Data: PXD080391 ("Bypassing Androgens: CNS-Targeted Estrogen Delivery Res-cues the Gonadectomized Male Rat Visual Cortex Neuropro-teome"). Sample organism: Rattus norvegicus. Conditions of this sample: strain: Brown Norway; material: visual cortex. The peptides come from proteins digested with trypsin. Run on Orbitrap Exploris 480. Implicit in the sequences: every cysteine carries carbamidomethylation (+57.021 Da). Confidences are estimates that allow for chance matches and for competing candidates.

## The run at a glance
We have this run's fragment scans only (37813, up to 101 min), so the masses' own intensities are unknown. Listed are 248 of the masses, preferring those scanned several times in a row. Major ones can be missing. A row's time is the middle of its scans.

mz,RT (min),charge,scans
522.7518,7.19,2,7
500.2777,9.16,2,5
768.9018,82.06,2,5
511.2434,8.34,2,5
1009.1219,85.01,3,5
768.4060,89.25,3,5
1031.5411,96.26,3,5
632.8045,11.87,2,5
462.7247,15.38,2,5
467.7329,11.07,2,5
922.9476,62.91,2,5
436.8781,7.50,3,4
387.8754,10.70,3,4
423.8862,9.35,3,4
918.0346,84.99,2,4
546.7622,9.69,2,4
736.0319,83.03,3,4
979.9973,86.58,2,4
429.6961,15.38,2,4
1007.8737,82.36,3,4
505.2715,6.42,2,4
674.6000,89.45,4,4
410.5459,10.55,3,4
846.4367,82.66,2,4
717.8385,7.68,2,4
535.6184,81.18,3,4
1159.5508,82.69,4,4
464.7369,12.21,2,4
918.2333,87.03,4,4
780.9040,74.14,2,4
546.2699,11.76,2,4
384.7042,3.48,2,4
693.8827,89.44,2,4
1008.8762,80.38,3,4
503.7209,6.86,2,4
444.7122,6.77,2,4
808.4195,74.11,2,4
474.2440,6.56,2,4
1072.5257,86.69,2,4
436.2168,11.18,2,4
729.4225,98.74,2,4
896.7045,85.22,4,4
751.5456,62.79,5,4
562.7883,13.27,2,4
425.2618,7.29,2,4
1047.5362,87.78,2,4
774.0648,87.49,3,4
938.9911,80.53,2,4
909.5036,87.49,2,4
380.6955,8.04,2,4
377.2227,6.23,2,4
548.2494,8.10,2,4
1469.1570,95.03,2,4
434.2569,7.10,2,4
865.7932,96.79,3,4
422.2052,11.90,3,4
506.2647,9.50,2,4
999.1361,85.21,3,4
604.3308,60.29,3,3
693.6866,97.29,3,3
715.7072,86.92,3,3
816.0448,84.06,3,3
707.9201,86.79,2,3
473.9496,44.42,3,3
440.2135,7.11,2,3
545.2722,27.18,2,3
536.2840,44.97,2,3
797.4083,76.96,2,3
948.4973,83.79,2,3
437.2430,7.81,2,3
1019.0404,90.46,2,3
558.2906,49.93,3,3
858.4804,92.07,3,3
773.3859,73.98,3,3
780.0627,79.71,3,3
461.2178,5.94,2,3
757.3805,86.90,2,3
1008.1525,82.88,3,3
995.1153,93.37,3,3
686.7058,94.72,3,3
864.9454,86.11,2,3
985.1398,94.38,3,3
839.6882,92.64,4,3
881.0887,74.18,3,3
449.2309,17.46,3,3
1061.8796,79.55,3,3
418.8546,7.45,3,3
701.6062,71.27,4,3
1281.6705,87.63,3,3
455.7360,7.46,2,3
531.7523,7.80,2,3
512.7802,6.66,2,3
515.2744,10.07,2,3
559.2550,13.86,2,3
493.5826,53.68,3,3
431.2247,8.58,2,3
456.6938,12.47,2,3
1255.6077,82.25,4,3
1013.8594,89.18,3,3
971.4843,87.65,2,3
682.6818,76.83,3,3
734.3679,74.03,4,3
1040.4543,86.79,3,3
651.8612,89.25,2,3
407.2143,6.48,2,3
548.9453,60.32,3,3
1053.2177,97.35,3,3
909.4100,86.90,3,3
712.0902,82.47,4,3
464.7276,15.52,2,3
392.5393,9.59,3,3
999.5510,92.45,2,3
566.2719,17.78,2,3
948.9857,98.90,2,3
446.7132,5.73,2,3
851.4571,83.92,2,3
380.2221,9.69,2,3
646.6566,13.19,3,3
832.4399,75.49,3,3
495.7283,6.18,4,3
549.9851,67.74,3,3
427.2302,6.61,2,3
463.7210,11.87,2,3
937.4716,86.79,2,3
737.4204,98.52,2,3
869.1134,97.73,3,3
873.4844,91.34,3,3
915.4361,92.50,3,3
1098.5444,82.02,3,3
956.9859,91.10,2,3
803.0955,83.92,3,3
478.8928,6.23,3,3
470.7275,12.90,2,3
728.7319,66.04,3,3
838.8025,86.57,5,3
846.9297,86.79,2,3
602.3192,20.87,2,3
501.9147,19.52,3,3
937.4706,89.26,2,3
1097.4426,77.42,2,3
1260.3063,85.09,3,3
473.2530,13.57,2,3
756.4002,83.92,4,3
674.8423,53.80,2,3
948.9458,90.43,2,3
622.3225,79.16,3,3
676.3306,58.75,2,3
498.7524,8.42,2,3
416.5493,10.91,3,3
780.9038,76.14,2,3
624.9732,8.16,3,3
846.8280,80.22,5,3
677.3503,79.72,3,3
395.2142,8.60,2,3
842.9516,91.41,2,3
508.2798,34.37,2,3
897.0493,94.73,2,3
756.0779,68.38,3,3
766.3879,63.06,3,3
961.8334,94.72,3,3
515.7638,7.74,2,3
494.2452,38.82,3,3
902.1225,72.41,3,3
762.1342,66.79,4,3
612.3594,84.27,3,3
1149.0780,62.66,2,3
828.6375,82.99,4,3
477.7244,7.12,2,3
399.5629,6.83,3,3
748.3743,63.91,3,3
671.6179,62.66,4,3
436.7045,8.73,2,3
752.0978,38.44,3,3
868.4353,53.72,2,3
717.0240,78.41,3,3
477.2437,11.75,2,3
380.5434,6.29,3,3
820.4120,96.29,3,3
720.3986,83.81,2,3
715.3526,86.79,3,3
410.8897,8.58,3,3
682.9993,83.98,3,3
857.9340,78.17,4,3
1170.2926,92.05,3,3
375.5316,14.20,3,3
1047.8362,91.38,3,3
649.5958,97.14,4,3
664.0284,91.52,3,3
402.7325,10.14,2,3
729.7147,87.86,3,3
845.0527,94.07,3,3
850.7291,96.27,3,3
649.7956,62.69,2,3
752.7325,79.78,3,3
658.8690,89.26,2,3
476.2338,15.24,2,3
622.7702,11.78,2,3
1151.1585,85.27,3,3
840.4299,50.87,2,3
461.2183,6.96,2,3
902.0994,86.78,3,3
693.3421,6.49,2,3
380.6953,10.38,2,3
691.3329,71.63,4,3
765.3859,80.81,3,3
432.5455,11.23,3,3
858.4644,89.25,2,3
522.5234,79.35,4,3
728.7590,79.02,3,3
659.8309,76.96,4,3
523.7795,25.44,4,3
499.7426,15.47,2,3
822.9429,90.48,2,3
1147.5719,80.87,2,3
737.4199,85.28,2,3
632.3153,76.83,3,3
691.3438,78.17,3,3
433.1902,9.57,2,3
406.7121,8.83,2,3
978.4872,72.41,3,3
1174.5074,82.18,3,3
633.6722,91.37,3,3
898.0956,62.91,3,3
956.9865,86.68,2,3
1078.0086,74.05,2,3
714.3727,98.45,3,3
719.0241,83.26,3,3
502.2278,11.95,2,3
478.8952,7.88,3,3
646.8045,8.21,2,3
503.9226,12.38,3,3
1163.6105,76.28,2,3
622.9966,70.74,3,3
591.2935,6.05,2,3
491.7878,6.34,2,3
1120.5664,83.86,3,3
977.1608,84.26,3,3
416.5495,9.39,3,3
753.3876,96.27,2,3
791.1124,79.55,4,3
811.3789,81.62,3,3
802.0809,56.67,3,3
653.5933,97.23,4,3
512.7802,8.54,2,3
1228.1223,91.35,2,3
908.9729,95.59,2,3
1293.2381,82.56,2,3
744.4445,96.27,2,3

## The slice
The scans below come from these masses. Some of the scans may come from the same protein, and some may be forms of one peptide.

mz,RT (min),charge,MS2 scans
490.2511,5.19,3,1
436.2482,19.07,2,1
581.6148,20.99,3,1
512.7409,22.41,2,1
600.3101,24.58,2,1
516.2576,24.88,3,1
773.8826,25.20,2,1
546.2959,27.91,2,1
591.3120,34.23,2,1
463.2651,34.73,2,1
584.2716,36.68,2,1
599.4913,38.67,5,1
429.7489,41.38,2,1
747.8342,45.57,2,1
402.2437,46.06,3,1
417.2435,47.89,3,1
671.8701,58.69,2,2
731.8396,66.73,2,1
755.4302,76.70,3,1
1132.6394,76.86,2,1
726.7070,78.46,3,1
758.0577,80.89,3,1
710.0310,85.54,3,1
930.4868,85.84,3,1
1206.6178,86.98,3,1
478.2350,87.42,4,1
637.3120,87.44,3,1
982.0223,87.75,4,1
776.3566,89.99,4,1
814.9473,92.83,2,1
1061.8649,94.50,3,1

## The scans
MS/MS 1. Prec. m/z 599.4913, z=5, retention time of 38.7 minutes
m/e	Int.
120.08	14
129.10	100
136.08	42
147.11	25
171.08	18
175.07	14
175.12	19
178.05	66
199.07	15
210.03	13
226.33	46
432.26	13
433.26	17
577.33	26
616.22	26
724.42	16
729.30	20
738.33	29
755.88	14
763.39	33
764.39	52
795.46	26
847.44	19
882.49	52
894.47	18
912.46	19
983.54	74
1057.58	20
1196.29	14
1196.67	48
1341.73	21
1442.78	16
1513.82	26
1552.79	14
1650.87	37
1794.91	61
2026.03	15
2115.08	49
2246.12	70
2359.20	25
Peptide: QSSDSELMAQQHHATSTGLTSAAGPARPR with an M+1 precursor - 99%
Source protein: SH3 and multiple ankyrin repeat domains protein 3 (Shank3, Q9JLU4)
Assignments:
- SS internal, 175.07
- y1, 175.12
- b2-NH3, 199.07
- y12^2+, 577.33
- b6-H2O, 616.22
- y7, 724.42
- b7-H2O, 729.30
- y8, 795.46
- y9, 882.49
- y18^2+, 894.47
- y10, 983.54
- y14, 1341.73
- y15, 1442.78
- y16, 1513.82
- y17, 1650.87
- y20-H2O, 2026.03
- y21, 2115.08
- y22, 2246.12
- y23, 2359.20

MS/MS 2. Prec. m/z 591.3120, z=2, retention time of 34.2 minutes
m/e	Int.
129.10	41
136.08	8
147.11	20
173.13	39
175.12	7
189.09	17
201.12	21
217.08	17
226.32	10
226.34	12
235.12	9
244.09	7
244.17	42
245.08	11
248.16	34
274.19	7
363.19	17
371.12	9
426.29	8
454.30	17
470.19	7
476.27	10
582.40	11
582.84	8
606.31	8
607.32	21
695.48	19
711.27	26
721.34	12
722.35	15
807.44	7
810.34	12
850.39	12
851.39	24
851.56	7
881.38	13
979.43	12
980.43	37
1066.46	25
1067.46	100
Peptide: SSSLSIPHEPK - 90%
Source protein: SH3 and multiple ankyrin repeat domains protein 3 (Shank3, Q9JLU4)
Assignments:
- y1-H2O, 129.10
- y1, 147.11
- b3-H2O, 244.09
- y2, 244.17
- y5, 607.32
- y7, 807.44

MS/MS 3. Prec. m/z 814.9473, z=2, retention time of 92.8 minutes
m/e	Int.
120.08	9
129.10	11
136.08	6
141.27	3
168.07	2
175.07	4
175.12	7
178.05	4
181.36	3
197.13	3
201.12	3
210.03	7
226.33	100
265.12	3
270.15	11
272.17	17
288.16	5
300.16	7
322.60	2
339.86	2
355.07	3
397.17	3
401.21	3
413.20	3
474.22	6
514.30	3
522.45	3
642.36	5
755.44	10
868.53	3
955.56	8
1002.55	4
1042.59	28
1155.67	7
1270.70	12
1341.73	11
Peptide: SSLADISSLLQIEPR - 99%
Source protein: Mitochondrial import receptor subunit TOM34 (Tomm34, Q3KRD5)
Assignments:
- b2, 175.07
- y1, 175.12
- SL internal, 201.12
- b3-H2O, 270.15
- y2, 272.17
- b3, 288.16
- LAD internal, 300.16
- y3, 401.21
- b5, 474.22
- y4, 514.30
- y5, 642.36
- y6, 755.44
- y7, 868.53
- y8, 955.56
- y9, 1042.59
- y10, 1155.67
- y11, 1270.70
- y12, 1341.73

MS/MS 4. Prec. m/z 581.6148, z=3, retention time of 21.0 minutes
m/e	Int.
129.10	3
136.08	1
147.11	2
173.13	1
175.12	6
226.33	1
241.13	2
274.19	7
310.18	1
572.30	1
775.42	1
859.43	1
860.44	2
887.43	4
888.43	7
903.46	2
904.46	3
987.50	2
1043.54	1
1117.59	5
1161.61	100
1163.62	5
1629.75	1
Peptide: LSQDSEAQHKELSDR - 60% / GVNASAQKFATDGEGYK - 10% / something else - 30%
Another sequence also explains some of the peaks.
Source protein: Early endosome antigen 1 (Eea1, A0A8I6AIN6), if the peptide is right
Assignments (best match):
- a2, 173.13
- y1, 175.12
- y14, 1629.75

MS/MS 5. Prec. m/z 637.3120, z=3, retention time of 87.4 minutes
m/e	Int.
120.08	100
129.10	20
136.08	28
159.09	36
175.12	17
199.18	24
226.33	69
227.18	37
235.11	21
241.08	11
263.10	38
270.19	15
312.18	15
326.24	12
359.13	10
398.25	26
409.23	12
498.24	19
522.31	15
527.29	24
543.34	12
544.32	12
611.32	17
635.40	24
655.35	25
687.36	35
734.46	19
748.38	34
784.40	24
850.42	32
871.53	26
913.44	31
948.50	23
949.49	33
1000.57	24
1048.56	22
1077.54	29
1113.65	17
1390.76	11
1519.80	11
Peptide: FDVGDWLESIHLGEHR - 99%
Source protein: SH3 and multiple ankyrin repeat domains protein 3 (Shank3, Q9JLU4)
Assignments:
- F immonium, 120.08
- W immonium, 159.09
- y1, 175.12
- a2, 235.11
- b2, 263.10
- y2, 312.18
- GDW internal, 359.13
- y4, 498.24
- y5, 611.32
- y6, 748.38
- y8, 948.50
- y9, 1077.54
Probably co-isolated: LLVVYPWTQR, 2+, precursor 637.87. Ions: b2 227.18, b3 326.24, y5 687.36, y6 850.42, y7 949.49, y8 1048.56

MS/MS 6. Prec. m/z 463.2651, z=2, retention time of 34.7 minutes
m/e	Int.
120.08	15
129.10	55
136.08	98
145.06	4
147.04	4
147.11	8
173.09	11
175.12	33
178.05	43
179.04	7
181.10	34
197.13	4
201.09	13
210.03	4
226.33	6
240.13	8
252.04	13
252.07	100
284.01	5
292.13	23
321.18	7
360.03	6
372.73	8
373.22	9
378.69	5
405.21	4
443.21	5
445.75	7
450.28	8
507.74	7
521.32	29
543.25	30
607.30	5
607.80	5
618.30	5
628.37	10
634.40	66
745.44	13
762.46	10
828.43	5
Peptide: YQLAFKR - 99%
Source protein: G protein subunit gamma 13 (Gng13, G3V8Y0)
Assignments:
- F immonium, 120.08
- Y immonium, 136.08
- y1, 175.12
- b2, 292.13
- y6-NH3^2+, 373.22
- b3, 405.21
- y3, 450.28
- y4, 521.32
- y5, 634.40
- y6-NH3, 745.44
- y6, 762.46

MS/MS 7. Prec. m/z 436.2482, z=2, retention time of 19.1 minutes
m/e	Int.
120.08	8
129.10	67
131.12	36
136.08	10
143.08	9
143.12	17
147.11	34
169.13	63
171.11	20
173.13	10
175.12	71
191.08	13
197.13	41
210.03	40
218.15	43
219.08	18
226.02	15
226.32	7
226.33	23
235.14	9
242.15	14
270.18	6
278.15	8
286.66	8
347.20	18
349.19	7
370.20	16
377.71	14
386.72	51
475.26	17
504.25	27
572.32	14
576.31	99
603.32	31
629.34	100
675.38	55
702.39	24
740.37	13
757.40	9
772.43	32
Peptide: VPLTNEAK - 55% / something else - 45%
Source protein: Cilia and flagella associated protein 47 (Cfap47, A0ABK0LWY1), if the peptide is right
Assignments:
- y1-H2O, 129.10
- y1, 147.11
- a2, 169.13
- b2, 197.13
- y2, 218.15
- y7-H2O^2+, 377.71
- y7^2+, 386.72
- y6, 675.38
- y7, 772.43

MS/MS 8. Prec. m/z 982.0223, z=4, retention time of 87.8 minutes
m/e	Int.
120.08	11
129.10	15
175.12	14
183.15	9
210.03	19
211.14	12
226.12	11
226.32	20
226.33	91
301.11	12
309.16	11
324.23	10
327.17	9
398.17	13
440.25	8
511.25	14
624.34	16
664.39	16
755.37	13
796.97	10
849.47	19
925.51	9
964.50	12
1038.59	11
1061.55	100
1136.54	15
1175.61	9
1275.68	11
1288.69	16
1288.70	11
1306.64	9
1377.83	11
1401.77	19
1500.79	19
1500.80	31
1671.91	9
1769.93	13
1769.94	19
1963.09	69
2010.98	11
Peptide: ADNPLLMPSTEPLVHSVQLLPTAPQTLPDGQPAHLAR - 90%
Source protein: Protein transport protein sec16 (Sec16a, A0A8I5ZTA3)
Assignments:
- y1, 175.12
- b3, 301.11
- PQT-H2O internal, 309.16
- PLL internal, 324.23
- PQT internal, 327.17
- b4, 398.17
- PQTL internal, 440.25
- b5, 511.25
- b6, 624.34
- y6, 664.39
- b7, 755.37
- y8, 849.47
- y9, 964.50
- y10, 1061.55
- y12, 1275.68
- y14, 1500.79
- y17, 1769.93

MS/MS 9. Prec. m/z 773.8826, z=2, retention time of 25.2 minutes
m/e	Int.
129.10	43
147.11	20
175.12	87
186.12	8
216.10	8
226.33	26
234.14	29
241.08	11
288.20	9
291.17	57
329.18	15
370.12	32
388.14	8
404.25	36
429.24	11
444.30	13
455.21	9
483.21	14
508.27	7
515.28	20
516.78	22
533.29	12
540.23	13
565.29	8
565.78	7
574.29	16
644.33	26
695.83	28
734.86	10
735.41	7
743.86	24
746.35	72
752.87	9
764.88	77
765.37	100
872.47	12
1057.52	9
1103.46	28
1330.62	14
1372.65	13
Peptide: SANDSTVHSPFTKR - 60% / something else - 40%
Source protein: Ubiquitin associated protein 2-like (Ubap2l, A0A8I5ZUK2), if the peptide is right
Assignments:
- y1, 175.12
- y6, 735.41
- parent-H2O^2+, 764.88
- parent-NH3^2+, 765.37
- y7, 872.47
- b13, 1372.65

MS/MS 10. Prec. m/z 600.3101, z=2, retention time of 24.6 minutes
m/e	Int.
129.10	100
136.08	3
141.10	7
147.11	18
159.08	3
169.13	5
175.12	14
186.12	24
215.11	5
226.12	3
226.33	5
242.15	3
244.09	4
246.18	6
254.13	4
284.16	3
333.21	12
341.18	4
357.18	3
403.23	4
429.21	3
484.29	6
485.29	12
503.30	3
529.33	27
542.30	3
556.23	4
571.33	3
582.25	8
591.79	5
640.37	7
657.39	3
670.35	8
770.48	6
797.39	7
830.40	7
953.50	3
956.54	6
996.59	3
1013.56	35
Peptide: NRVPSAGDVER - 90%
Source protein: Mitochondrial import receptor subunit TOM34 (Tomm34, Q3KRD5)
Assignments:
- y1, 175.12
- b2-NH3, 254.13
- y3, 403.23
- parent-NH3^2+, 591.79
- b8, 797.39
- y8, 830.40

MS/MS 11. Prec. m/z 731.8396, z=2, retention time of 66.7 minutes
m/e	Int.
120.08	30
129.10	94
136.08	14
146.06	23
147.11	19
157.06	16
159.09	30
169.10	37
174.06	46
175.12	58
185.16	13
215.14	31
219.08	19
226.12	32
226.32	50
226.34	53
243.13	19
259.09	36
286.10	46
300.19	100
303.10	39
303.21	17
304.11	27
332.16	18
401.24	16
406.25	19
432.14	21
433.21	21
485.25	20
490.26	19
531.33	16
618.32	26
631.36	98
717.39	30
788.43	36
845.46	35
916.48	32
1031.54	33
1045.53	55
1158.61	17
Peptide: [+42.0106]-MEEWDVPQMKK - 99%
Source protein: G protein subunit gamma 13 (Gng13, G3V8Y0)
Assignments:
- y1-H2O, 129.10
- a1, 146.06
- y1, 147.11
- W immonium, 159.09
- b1, 174.06
- b2, 303.10
- y3, 406.25
- b3, 432.14
- PQMK internal, 485.25
- y5, 631.36
- y7, 845.46
- y8, 1031.54

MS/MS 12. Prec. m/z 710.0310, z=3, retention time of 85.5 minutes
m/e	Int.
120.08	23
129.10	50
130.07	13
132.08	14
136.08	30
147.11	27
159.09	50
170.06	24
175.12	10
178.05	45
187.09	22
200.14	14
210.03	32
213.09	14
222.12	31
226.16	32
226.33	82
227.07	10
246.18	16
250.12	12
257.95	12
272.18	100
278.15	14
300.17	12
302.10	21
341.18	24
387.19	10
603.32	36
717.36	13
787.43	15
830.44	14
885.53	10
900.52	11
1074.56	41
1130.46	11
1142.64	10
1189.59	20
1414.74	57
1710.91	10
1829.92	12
Peptide: WIEDGIPKDPFLNPDLMK - 99%
Source protein: G protein subunit gamma 13 (Gng13, G3V8Y0)
Assignments:
- F immonium, 120.08
- y1-H2O, 129.10
- y1, 147.11
- W immonium, 159.09
- DP internal, 213.09
- PK internal, 226.16
- a2, 272.18
- y2, 278.15
- b2, 300.17
- EDG internal, 302.10
- PKD internal, 341.18
- y5, 603.32
- y6, 717.36
- y7, 830.44
- y9, 1074.56
- y10, 1189.59
- y12, 1414.74

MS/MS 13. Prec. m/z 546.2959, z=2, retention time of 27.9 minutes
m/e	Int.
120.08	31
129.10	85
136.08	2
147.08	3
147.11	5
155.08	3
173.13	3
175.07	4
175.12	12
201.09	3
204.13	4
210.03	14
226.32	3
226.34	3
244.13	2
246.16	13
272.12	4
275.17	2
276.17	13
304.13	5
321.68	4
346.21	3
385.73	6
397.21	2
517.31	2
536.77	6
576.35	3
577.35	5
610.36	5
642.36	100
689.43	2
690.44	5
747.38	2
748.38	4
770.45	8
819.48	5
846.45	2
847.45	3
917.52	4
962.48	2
Peptide: SSFKPGLEAR - 99%
Source protein: SH3 and multiple ankyrin repeat domains protein 3 (Shank3, Q9JLU4)
Assignments:
- F immonium, 120.08
- a2, 147.08
- PG internal, 155.08
- b2, 175.07
- y1, 175.12
- EA internal, 201.09
- y2, 246.16
- FK internal, 276.17
- b3-H2O, 304.13
- y6^2+, 321.68
- y7^2+, 385.73
- PGLE internal, 397.21
- y6, 642.36
- y7, 770.45
- y8, 917.52

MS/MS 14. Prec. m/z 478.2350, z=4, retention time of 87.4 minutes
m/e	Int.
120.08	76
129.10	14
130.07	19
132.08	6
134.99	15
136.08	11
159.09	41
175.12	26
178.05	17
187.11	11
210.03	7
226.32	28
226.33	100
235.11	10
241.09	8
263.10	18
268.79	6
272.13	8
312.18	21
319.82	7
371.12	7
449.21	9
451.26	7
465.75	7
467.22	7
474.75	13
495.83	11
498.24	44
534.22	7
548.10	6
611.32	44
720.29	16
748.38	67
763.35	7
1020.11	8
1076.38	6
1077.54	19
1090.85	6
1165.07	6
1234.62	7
Same neutral mass as scan 5, in a different charge state and at about the same time. Recurring here: scan 5's b2, y1, y2, y4, y5, y6 and y9.
Peptide: FDVGDWLESIHLGEHR - 99%
Source protein: SH3 and multiple ankyrin repeat domains protein 3 (Shank3, Q9JLU4)
Assignments:
- F immonium, 120.08
- W immonium, 159.09
- y1, 175.12
- a2, 235.11
- b2, 263.10
- DVG internal, 272.13
- y2, 312.18
- SIHL internal, 451.26
- y8-H2O^2+, 465.75
- ESIH internal, 467.22
- y8^2+, 474.75
- y4, 498.24
- b5, 534.22
- y5, 611.32
- b6, 720.29
- y6, 748.38
- y9, 1077.54

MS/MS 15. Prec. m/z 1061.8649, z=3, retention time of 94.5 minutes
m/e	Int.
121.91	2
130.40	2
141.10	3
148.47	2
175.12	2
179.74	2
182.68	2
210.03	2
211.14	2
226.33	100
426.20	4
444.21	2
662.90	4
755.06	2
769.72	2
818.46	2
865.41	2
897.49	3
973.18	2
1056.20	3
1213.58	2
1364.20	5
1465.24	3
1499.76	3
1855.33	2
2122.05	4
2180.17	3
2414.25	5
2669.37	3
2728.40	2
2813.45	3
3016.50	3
Peptide: APSDSGPGTSFLGSEPAWDNNLFVPLPVRR - 60% / something else - 40%
Source protein: Phytanoyl-CoA dioxygenase domain-containing protein 1 (Phyhd1, Q5BJP9), if the peptide is right
Assignments:
- a2, 141.10
- y1, 175.12
- y11^2+, 662.90
- y15^2+, 897.49
- parent-NH3^3+, 1056.20
- y28-NH3^2+, 1499.76
- y19, 2180.17
- y21, 2414.25
- y24, 2669.37
- y26, 2813.45

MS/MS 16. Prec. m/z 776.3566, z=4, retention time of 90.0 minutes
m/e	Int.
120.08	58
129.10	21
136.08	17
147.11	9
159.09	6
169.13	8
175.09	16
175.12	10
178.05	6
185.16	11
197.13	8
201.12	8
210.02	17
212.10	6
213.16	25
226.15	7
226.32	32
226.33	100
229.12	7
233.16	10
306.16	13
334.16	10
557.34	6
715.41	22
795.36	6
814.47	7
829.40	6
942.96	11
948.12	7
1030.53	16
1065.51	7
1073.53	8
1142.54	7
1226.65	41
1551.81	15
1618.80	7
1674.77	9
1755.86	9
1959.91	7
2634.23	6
Peptide: no confident match

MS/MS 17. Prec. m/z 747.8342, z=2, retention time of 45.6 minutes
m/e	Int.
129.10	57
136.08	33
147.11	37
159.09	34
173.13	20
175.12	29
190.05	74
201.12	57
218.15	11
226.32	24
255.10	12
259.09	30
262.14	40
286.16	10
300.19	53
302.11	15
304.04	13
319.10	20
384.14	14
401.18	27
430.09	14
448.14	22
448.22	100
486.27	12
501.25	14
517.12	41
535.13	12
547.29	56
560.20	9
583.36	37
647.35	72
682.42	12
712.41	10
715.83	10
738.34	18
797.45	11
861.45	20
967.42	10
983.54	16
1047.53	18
Peptide: [+42.0106]-M[+15.9949]EEWDVPQM[+15.9949]KK - 99%
Source protein: G protein subunit gamma 13 (Gng13, G3V8Y0)
Assignments:
- y1-H2O, 129.10
- y1, 147.11
- W immonium, 159.09
- b1, 190.05
- b2-CH4SO, 255.10
- b2, 319.10
- b3-CH4SO, 384.14
- WDV internal, 401.18
- b3, 448.14
- PQM[+15.9949]K internal, 501.25
- EEWD internal, 560.20
- y5-CH4SO, 583.36
- y5, 647.35
- y6-CH4SO, 682.42
- parent-CH4SO^2+, 715.83
- y7-CH4SO, 797.45
- y7, 861.45
- y8-CH4SO, 983.54
- y8, 1047.53

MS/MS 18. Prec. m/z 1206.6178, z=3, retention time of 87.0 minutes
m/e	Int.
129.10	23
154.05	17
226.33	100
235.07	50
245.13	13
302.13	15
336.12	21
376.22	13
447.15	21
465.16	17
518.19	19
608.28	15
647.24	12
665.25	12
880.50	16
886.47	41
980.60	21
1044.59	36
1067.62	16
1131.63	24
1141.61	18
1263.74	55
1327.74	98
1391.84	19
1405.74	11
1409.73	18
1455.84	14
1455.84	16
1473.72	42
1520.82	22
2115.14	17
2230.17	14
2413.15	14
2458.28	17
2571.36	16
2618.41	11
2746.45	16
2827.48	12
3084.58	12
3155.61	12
Peptide: LGQRPLSQPAGISTNPFMTGSSAFASKPPTTNPFL - 60% / something else - 40%
Source protein: ArfGAP with FG repeats 2 (Agfg2, A0A8I5ZV55), if the peptide is right
Assignments:
- y3, 376.22
- b8, 880.50
- y8, 886.47
- b15, 1520.82

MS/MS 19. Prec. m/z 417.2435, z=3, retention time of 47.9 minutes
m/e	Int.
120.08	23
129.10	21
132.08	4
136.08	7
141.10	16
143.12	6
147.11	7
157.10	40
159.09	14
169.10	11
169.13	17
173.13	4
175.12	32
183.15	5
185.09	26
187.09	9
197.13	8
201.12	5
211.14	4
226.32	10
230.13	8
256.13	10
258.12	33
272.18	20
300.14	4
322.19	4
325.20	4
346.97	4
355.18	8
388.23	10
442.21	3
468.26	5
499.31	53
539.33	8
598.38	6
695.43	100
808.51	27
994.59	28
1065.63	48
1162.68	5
Peptide: SPAWIPVPARR - 99%
Source protein: SH3 and multiple ankyrin repeat domains protein 3 (Shank3, Q9JLU4)
Assignments:
- PA-CO internal, 141.10
- a2, 157.10
- W immonium, 159.09
- PA internal, 169.10
- PV-CO internal, 169.13
- y1, 175.12
- IP-CO internal, 183.15
- b2, 185.09
- PV internal, 197.13
- IP internal, 211.14
- AW-CO internal, 230.13
- b3, 256.13
- AW internal, 258.12
- PAR internal, 325.20
- PAW internal, 355.18
- y10^3+, 388.23
- b4, 442.21
- PAWI internal, 468.26
- y4, 499.31
- y5, 598.38
- y6, 695.43
- y7, 808.51
- y8, 994.59
- y9, 1065.63
- y10, 1162.68

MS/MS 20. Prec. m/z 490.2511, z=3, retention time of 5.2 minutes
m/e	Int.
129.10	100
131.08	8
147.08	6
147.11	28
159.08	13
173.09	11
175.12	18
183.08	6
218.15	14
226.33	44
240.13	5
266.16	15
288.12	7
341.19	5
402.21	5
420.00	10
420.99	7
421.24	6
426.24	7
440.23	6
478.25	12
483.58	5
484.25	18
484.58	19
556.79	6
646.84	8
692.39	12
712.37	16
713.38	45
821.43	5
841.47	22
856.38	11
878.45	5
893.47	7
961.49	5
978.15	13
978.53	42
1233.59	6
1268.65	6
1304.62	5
Peptide: EAGVKKHEENEAK - 99%
Source protein: Early endosome antigen 1 (Eea1, A0A8I6AIN6)
Assignments:
- y1-H2O, 129.10
- y1, 147.11
- a2, 173.09
- b2-H2O, 183.08
- y2, 218.15
- parent-H2O^3+, 484.25
- parent-H2O^3+ isotope, 484.58
- y9^2+, 556.79
- y7, 856.38
- b11-H2O, 1233.59
- y11, 1268.65
- b12-H2O, 1304.62

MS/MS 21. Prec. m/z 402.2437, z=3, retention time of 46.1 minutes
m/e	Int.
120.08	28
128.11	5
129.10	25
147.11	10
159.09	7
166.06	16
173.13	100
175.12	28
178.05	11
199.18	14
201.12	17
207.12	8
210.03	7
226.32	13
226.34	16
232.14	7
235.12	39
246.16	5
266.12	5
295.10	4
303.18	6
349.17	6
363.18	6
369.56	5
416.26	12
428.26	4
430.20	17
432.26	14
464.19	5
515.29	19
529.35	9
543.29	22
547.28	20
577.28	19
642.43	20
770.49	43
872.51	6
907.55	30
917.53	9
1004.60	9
Peptide: SLPHQLLLQR - 99%
Source protein: SH3 and multiple ankyrin repeat domains protein 3 (Shank3, Q9JLU4)
Assignments:
- a2, 173.13
- y1, 175.12
- b2, 201.12
- PH-CO internal, 207.12
- PH internal, 235.12
- HQ internal, 266.12
- y2, 303.18
- PHQ internal, 363.18
- y3, 416.26
- y4, 529.35
- y5, 642.43
- y6, 770.49
- y7, 907.55
- y8, 1004.60

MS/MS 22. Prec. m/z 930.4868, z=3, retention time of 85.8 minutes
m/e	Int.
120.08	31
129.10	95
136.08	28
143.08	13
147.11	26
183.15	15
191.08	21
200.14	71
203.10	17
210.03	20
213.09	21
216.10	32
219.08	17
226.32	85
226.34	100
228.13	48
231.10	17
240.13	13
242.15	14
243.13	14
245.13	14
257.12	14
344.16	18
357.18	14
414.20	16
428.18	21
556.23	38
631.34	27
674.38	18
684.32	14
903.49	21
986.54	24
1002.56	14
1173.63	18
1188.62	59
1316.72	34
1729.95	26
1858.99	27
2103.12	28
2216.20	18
Peptide: ETSQQLMIELNSVKGEVTQAQNTLK - 99%
Source protein: Early endosome antigen 1 (Eea1, A0A8I6AIN6)
Assignments:
- y1-H2O, 129.10
- y1, 147.11
- a2, 203.10
- b2-H2O, 213.09
- b2, 231.10
- SQQ internal, 344.16
- ELN internal, 357.18
- b4-H2O, 428.18
- b5-H2O, 556.23
- y6, 674.38
- y8, 903.49
- y18^2+, 986.54
- y9, 1002.56
- y11, 1188.62
- y12, 1316.72
- y16, 1729.95
- y17, 1858.99
- y19, 2103.12
- y20, 2216.20

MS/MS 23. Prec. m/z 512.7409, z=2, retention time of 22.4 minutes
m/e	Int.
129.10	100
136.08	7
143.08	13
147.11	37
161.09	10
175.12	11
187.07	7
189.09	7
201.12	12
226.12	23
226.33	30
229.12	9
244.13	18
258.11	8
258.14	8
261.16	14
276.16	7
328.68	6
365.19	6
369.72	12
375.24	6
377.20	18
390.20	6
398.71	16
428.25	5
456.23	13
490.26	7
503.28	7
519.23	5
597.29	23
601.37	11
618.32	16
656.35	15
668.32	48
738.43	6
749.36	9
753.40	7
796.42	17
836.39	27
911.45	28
Peptide: STSMQDTVR - 99%
Source protein: SH3 and multiple ankyrin repeat domains protein 3 (Shank3, Q9JLU4)
Assignments:
- a2, 161.09
- y1, 175.12
- b2, 189.09
- b3-H2O, 258.11
- y3, 375.24
- y4, 490.26
- y5, 618.32
- y6, 749.36
- y7, 836.39

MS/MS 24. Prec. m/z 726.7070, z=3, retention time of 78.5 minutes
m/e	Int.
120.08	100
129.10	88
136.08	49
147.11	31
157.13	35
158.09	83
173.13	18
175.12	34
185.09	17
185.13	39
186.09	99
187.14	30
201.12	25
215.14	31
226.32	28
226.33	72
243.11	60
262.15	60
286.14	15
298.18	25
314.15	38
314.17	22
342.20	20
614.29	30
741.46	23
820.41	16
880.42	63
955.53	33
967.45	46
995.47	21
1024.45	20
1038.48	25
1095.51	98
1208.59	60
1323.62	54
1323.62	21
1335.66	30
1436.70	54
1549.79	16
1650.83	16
Peptide: NAGALTTLLDLGASPDYKDSR - 99%
Source protein: SH3 and multiple ankyrin repeat domains protein 3 (Shank3, Q9JLU4)
Assignments:
- Y immonium, 136.08
- AL-CO internal, 157.13
- a2, 158.09
- y1, 175.12
- SP internal, 185.09
- AL internal, 185.13
- b2, 186.09
- LT-CO internal, 187.14
- LT internal, 215.14
- b3, 243.11
- y2, 262.15
- DLG internal, 286.14
- b4, 314.15
- LLD internal, 342.20
- y7, 880.42
- y8, 967.45
- y9, 1038.48
- y10, 1095.51
- y11, 1208.59
- y12, 1323.62
- y13, 1436.70
- y14, 1549.79
- y15, 1650.83

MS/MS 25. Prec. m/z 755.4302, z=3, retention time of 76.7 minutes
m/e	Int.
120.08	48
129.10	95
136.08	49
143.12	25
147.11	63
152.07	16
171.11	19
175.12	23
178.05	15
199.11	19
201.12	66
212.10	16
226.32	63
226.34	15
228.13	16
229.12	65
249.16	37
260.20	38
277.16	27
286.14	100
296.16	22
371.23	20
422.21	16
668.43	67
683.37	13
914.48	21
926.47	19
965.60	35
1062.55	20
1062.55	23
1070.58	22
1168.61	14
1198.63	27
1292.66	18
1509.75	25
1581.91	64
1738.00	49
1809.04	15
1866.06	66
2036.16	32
Peptide: VEGLGAGVGGAGRPFGLTPPTILK - 90%
Source protein: SH3 and multiple ankyrin repeat domains protein 3 (Shank3, Q9JLU4)
Assignments:
- F immonium, 120.08
- y1-H2O, 129.10
- GL-CO internal, 143.12
- y1, 147.11
- GL internal, 171.11
- TP internal, 199.11
- a2, 201.12
- GLG internal, 228.13
- b2, 229.12
- y2, 260.20
- b3, 286.14
- TPP internal, 296.16
- y6, 668.43
- b8, 683.37
- y16, 1581.91
- y18, 1738.00
- y19, 1809.04
- y20, 1866.06
- y22, 2036.16

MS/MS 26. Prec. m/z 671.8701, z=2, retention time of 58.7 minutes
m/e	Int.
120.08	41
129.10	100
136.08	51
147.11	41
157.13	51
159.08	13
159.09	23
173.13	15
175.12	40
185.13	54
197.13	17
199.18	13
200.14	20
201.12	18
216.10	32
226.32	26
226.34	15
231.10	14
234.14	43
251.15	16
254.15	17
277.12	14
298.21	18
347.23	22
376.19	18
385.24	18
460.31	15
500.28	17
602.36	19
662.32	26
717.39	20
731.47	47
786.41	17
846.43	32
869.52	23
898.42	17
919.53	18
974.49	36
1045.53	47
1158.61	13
Peptide: LALAQEDLISNR - 99%
Source protein: Early endosome antigen 1 (Eea1, A0A8I6AIN6)
Assignments:
- a2, 157.13
- y1, 175.12
- b2, 185.13
- b3, 298.21
- y3, 376.19
- y5, 602.36
- y6, 717.39
- y7, 846.43
- y8, 974.49
- y9, 1045.53
- y10, 1158.61

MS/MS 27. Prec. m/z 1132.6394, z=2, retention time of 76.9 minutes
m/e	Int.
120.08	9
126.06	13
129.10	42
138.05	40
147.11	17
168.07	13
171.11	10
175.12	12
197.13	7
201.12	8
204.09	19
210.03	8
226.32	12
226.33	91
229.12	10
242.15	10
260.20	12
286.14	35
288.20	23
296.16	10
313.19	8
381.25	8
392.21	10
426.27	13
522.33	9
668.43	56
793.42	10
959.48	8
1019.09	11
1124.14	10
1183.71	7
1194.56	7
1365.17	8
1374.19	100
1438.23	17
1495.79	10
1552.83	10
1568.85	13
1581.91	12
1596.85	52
Same neutral mass as scan 25, in a different charge state and at about the same time. Recurring here: that scan's b2, b3, y1, y2, y6 and y16.
Peptide: VEGLGAGVGGAGRPFGLTPPTILK - 90%
Source protein: SH3 and multiple ankyrin repeat domains protein 3 (Shank3, Q9JLU4)
Assignments:
- F immonium, 120.08
- y1-H2O, 129.10
- y1, 147.11
- a2, 201.12
- b2, 229.12
- LGA internal, 242.15
- y2, 260.20
- b3, 286.14
- TPP internal, 296.16
- PPTIL internal, 522.33
- y6, 668.43
- parent-NH3^2+, 1124.14
- y11, 1183.71
- b17, 1495.79
- a18, 1568.85
- y16, 1581.91
- b18, 1596.85

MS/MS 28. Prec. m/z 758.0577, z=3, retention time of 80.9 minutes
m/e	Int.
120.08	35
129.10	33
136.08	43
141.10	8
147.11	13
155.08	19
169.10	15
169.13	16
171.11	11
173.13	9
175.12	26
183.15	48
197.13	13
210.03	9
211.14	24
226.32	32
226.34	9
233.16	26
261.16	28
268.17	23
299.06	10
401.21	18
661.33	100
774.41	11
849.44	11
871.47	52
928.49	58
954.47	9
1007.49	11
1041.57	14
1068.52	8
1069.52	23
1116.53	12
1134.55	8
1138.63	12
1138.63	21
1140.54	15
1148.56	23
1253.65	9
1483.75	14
Peptide: LGAGAAGLYDSGTPLGPLPYPER - 90%
Source protein: SH3 and multiple ankyrin repeat domains protein 3 (Shank3, Q9JLU4)
Assignments:
- Y immonium, 136.08
- GP internal, 155.08
- b2, 171.11
- y1, 175.12
- PL-CO internal, 183.15
- PL internal, 211.14
- PLG internal, 268.17
- y3, 401.21
- y5, 661.33
- b9, 774.41
- y7, 871.47
- y8, 928.49
- y20-NH3^2+, 1007.49
- y9, 1041.57
- b13-H2O, 1116.53
- b13, 1134.55
- y10, 1138.63

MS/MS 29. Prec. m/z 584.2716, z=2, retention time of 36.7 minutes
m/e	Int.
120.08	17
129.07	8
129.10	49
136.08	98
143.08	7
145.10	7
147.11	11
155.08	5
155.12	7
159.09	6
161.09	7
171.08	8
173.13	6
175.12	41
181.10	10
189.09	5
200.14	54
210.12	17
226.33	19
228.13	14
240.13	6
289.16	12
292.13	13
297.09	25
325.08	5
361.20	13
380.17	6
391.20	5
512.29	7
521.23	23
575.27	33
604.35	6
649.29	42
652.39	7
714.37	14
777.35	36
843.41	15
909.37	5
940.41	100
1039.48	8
Peptide: QVYQQCWR - 99%
Source protein: CD59 glycoprotein (Cd59, P27274)
Assignments:
- Y immonium, 136.08
- W immonium, 159.09
- y1, 175.12
- a2, 200.14
- b2-H2O, 210.12
- b2, 228.13
- YQ internal, 292.13
- y2, 361.20
- b3, 391.20
- y3, 521.23
- parent-H2O^2+, 575.27
- y4, 649.29
- y5, 777.35
- y6, 940.41
- y7, 1039.48

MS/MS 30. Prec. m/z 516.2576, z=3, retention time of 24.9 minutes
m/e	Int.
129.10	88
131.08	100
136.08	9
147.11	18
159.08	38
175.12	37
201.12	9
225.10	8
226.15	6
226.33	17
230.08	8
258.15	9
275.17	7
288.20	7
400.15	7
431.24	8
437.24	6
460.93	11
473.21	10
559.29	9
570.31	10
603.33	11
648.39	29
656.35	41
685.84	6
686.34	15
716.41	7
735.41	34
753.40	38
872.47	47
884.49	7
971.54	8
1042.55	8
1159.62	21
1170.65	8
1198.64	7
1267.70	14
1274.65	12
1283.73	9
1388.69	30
Peptide: SANDSTVHSPFTKR - 99%
Source protein: Ubiquitin associated protein 2-like (Ubap2l, A0A8I5ZUK2)
Assignments:
- a2, 131.08
- b2, 159.08
- y1, 175.12
- TV internal, 201.12
- HS internal, 225.10
- ND internal, 230.08
- y5, 648.39
- y12-H2O^2+, 685.84
- y12-NH3^2+, 686.34
- y6, 735.41
- y7, 872.47
- y8, 971.54
- y10, 1159.62
- y11, 1274.65
- y12, 1388.69

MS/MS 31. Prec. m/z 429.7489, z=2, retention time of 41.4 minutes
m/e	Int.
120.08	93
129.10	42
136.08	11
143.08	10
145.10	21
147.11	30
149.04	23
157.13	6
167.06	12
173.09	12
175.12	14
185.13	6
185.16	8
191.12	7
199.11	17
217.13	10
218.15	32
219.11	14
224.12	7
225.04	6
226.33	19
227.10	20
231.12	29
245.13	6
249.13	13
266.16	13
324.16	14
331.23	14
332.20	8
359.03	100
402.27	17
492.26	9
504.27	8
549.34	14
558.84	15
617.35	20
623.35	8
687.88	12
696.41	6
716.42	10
Peptide: AAVLDLEK - 90%
Source protein: Early endosome antigen 1 (Eea1, A0A8I6AIN6)
Assignments:
- y1-H2O, 129.10
- b2, 143.08
- y1, 147.11
- y4, 504.27
- y5, 617.35
- y6, 716.42
Probably co-isolated: KHPEPFFALAK, 3+, precursor 428.91. Ions: y2 218.15, b2 266.16, y3 331.23, y4 402.27, b4 492.26, y5 549.34, y6 696.41

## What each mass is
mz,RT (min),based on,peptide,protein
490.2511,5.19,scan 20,EAGVKKHEENEAK,Eea1
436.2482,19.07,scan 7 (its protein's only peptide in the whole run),VPLTNEAK (uncertain),"Cfap47, if the peptide is right (rests on one peptide)"
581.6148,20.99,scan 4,LSQDSEAQHKELSDR (uncertain),"Eea1, if the peptide is right"
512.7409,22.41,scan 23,STSMQDTVR,Shank3
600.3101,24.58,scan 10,NRVPSAGDVER,Tomm34
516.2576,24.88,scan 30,SANDSTVHSPFTKR,Ubap2l
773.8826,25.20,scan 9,SANDSTVHSPFTKR (uncertain),"Ubap2l, if the peptide is right"
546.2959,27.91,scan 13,SSFKPGLEAR,Shank3
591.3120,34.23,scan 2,SSSLSIPHEPK,Shank3
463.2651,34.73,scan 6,YQLAFKR,Gng13
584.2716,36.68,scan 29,QVYQQCWR,Cd59
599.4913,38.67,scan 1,QSSDSELMAQQHHATSTGLTSAAGPARPR with an M+1 precursor,Shank3
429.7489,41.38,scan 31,AAVLDLEK,Eea1
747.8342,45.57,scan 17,[+42.0106]-M[+15.9949]EEWDVPQM[+15.9949]KK,Gng13
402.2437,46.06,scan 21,SLPHQLLLQR,Shank3
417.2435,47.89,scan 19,SPAWIPVPARR,Shank3
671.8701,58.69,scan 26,LALAQEDLISNR,Eea1
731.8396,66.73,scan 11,[+42.0106]-MEEWDVPQMKK,Gng13
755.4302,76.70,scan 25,VEGLGAGVGGAGRPFGLTPPTILK,Shank3
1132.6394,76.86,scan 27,VEGLGAGVGGAGRPFGLTPPTILK,Shank3
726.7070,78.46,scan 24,NAGALTTLLDLGASPDYKDSR,Shank3
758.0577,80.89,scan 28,LGAGAAGLYDSGTPLGPLPYPER,Shank3
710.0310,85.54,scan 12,WIEDGIPKDPFLNPDLMK,Gng13
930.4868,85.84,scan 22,ETSQQLMIELNSVKGEVTQAQNTLK,Eea1
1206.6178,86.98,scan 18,LGQRPLSQPAGISTNPFMTGSSAFASKPPTTNPFL (uncertain),"Agfg2, if the peptide is right"
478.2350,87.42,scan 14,FDVGDWLESIHLGEHR,Shank3
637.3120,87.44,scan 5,FDVGDWLESIHLGEHR,Shank3
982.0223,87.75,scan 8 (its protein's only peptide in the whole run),ADNPLLMPSTEPLVHSVQLLPTAPQTLPDGQPAHLAR,Sec16a (rests on one peptide)
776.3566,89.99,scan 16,not assigned,-
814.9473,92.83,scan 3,SSLADISSLLQIEPR,Tomm34
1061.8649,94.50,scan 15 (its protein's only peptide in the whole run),APSDSGPGTSFLGSEPAWDNNLFVPLPVRR (uncertain),"Phyhd1, if the peptide is right (rests on one peptide)"

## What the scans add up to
- Scans 1, 2, 5, 13, 14, 19, 21, 23, 24, 25, 27 and 28: 10 peptides of SH3 and multiple ankyrin repeat domains protein 3 (Shank3, Q9JLU4). These scans cover residues 195-215, 394-403, 799-807, 853-885, 1167-1177, 1437-1465, 1597-1631 and 1680-1695 of its 1740 residues.
- Scans 3 and 10: 2 peptides of Mitochondrial import receptor subunit TOM34 (Tomm34, Q3KRD5). These scans cover residues 182-192 and 279-293 of its 309 residues.
- Scans 6, 11, 12 and 17: 3 peptides of G protein subunit gamma 13 (Gng13, G3V8Y0). These scans cover residues 1-11, 18-24 and 37-54 of its 67 residues.
- Scans 20, 22, 26 and 31: 4 peptides of Early endosome antigen 1 (Eea1, A0A8I6AIN6). These scans cover residues 1032-1039, 1071-1095, 1203-1214 and 1373-1385 of its 1558 residues. Scan 4 may belong here too.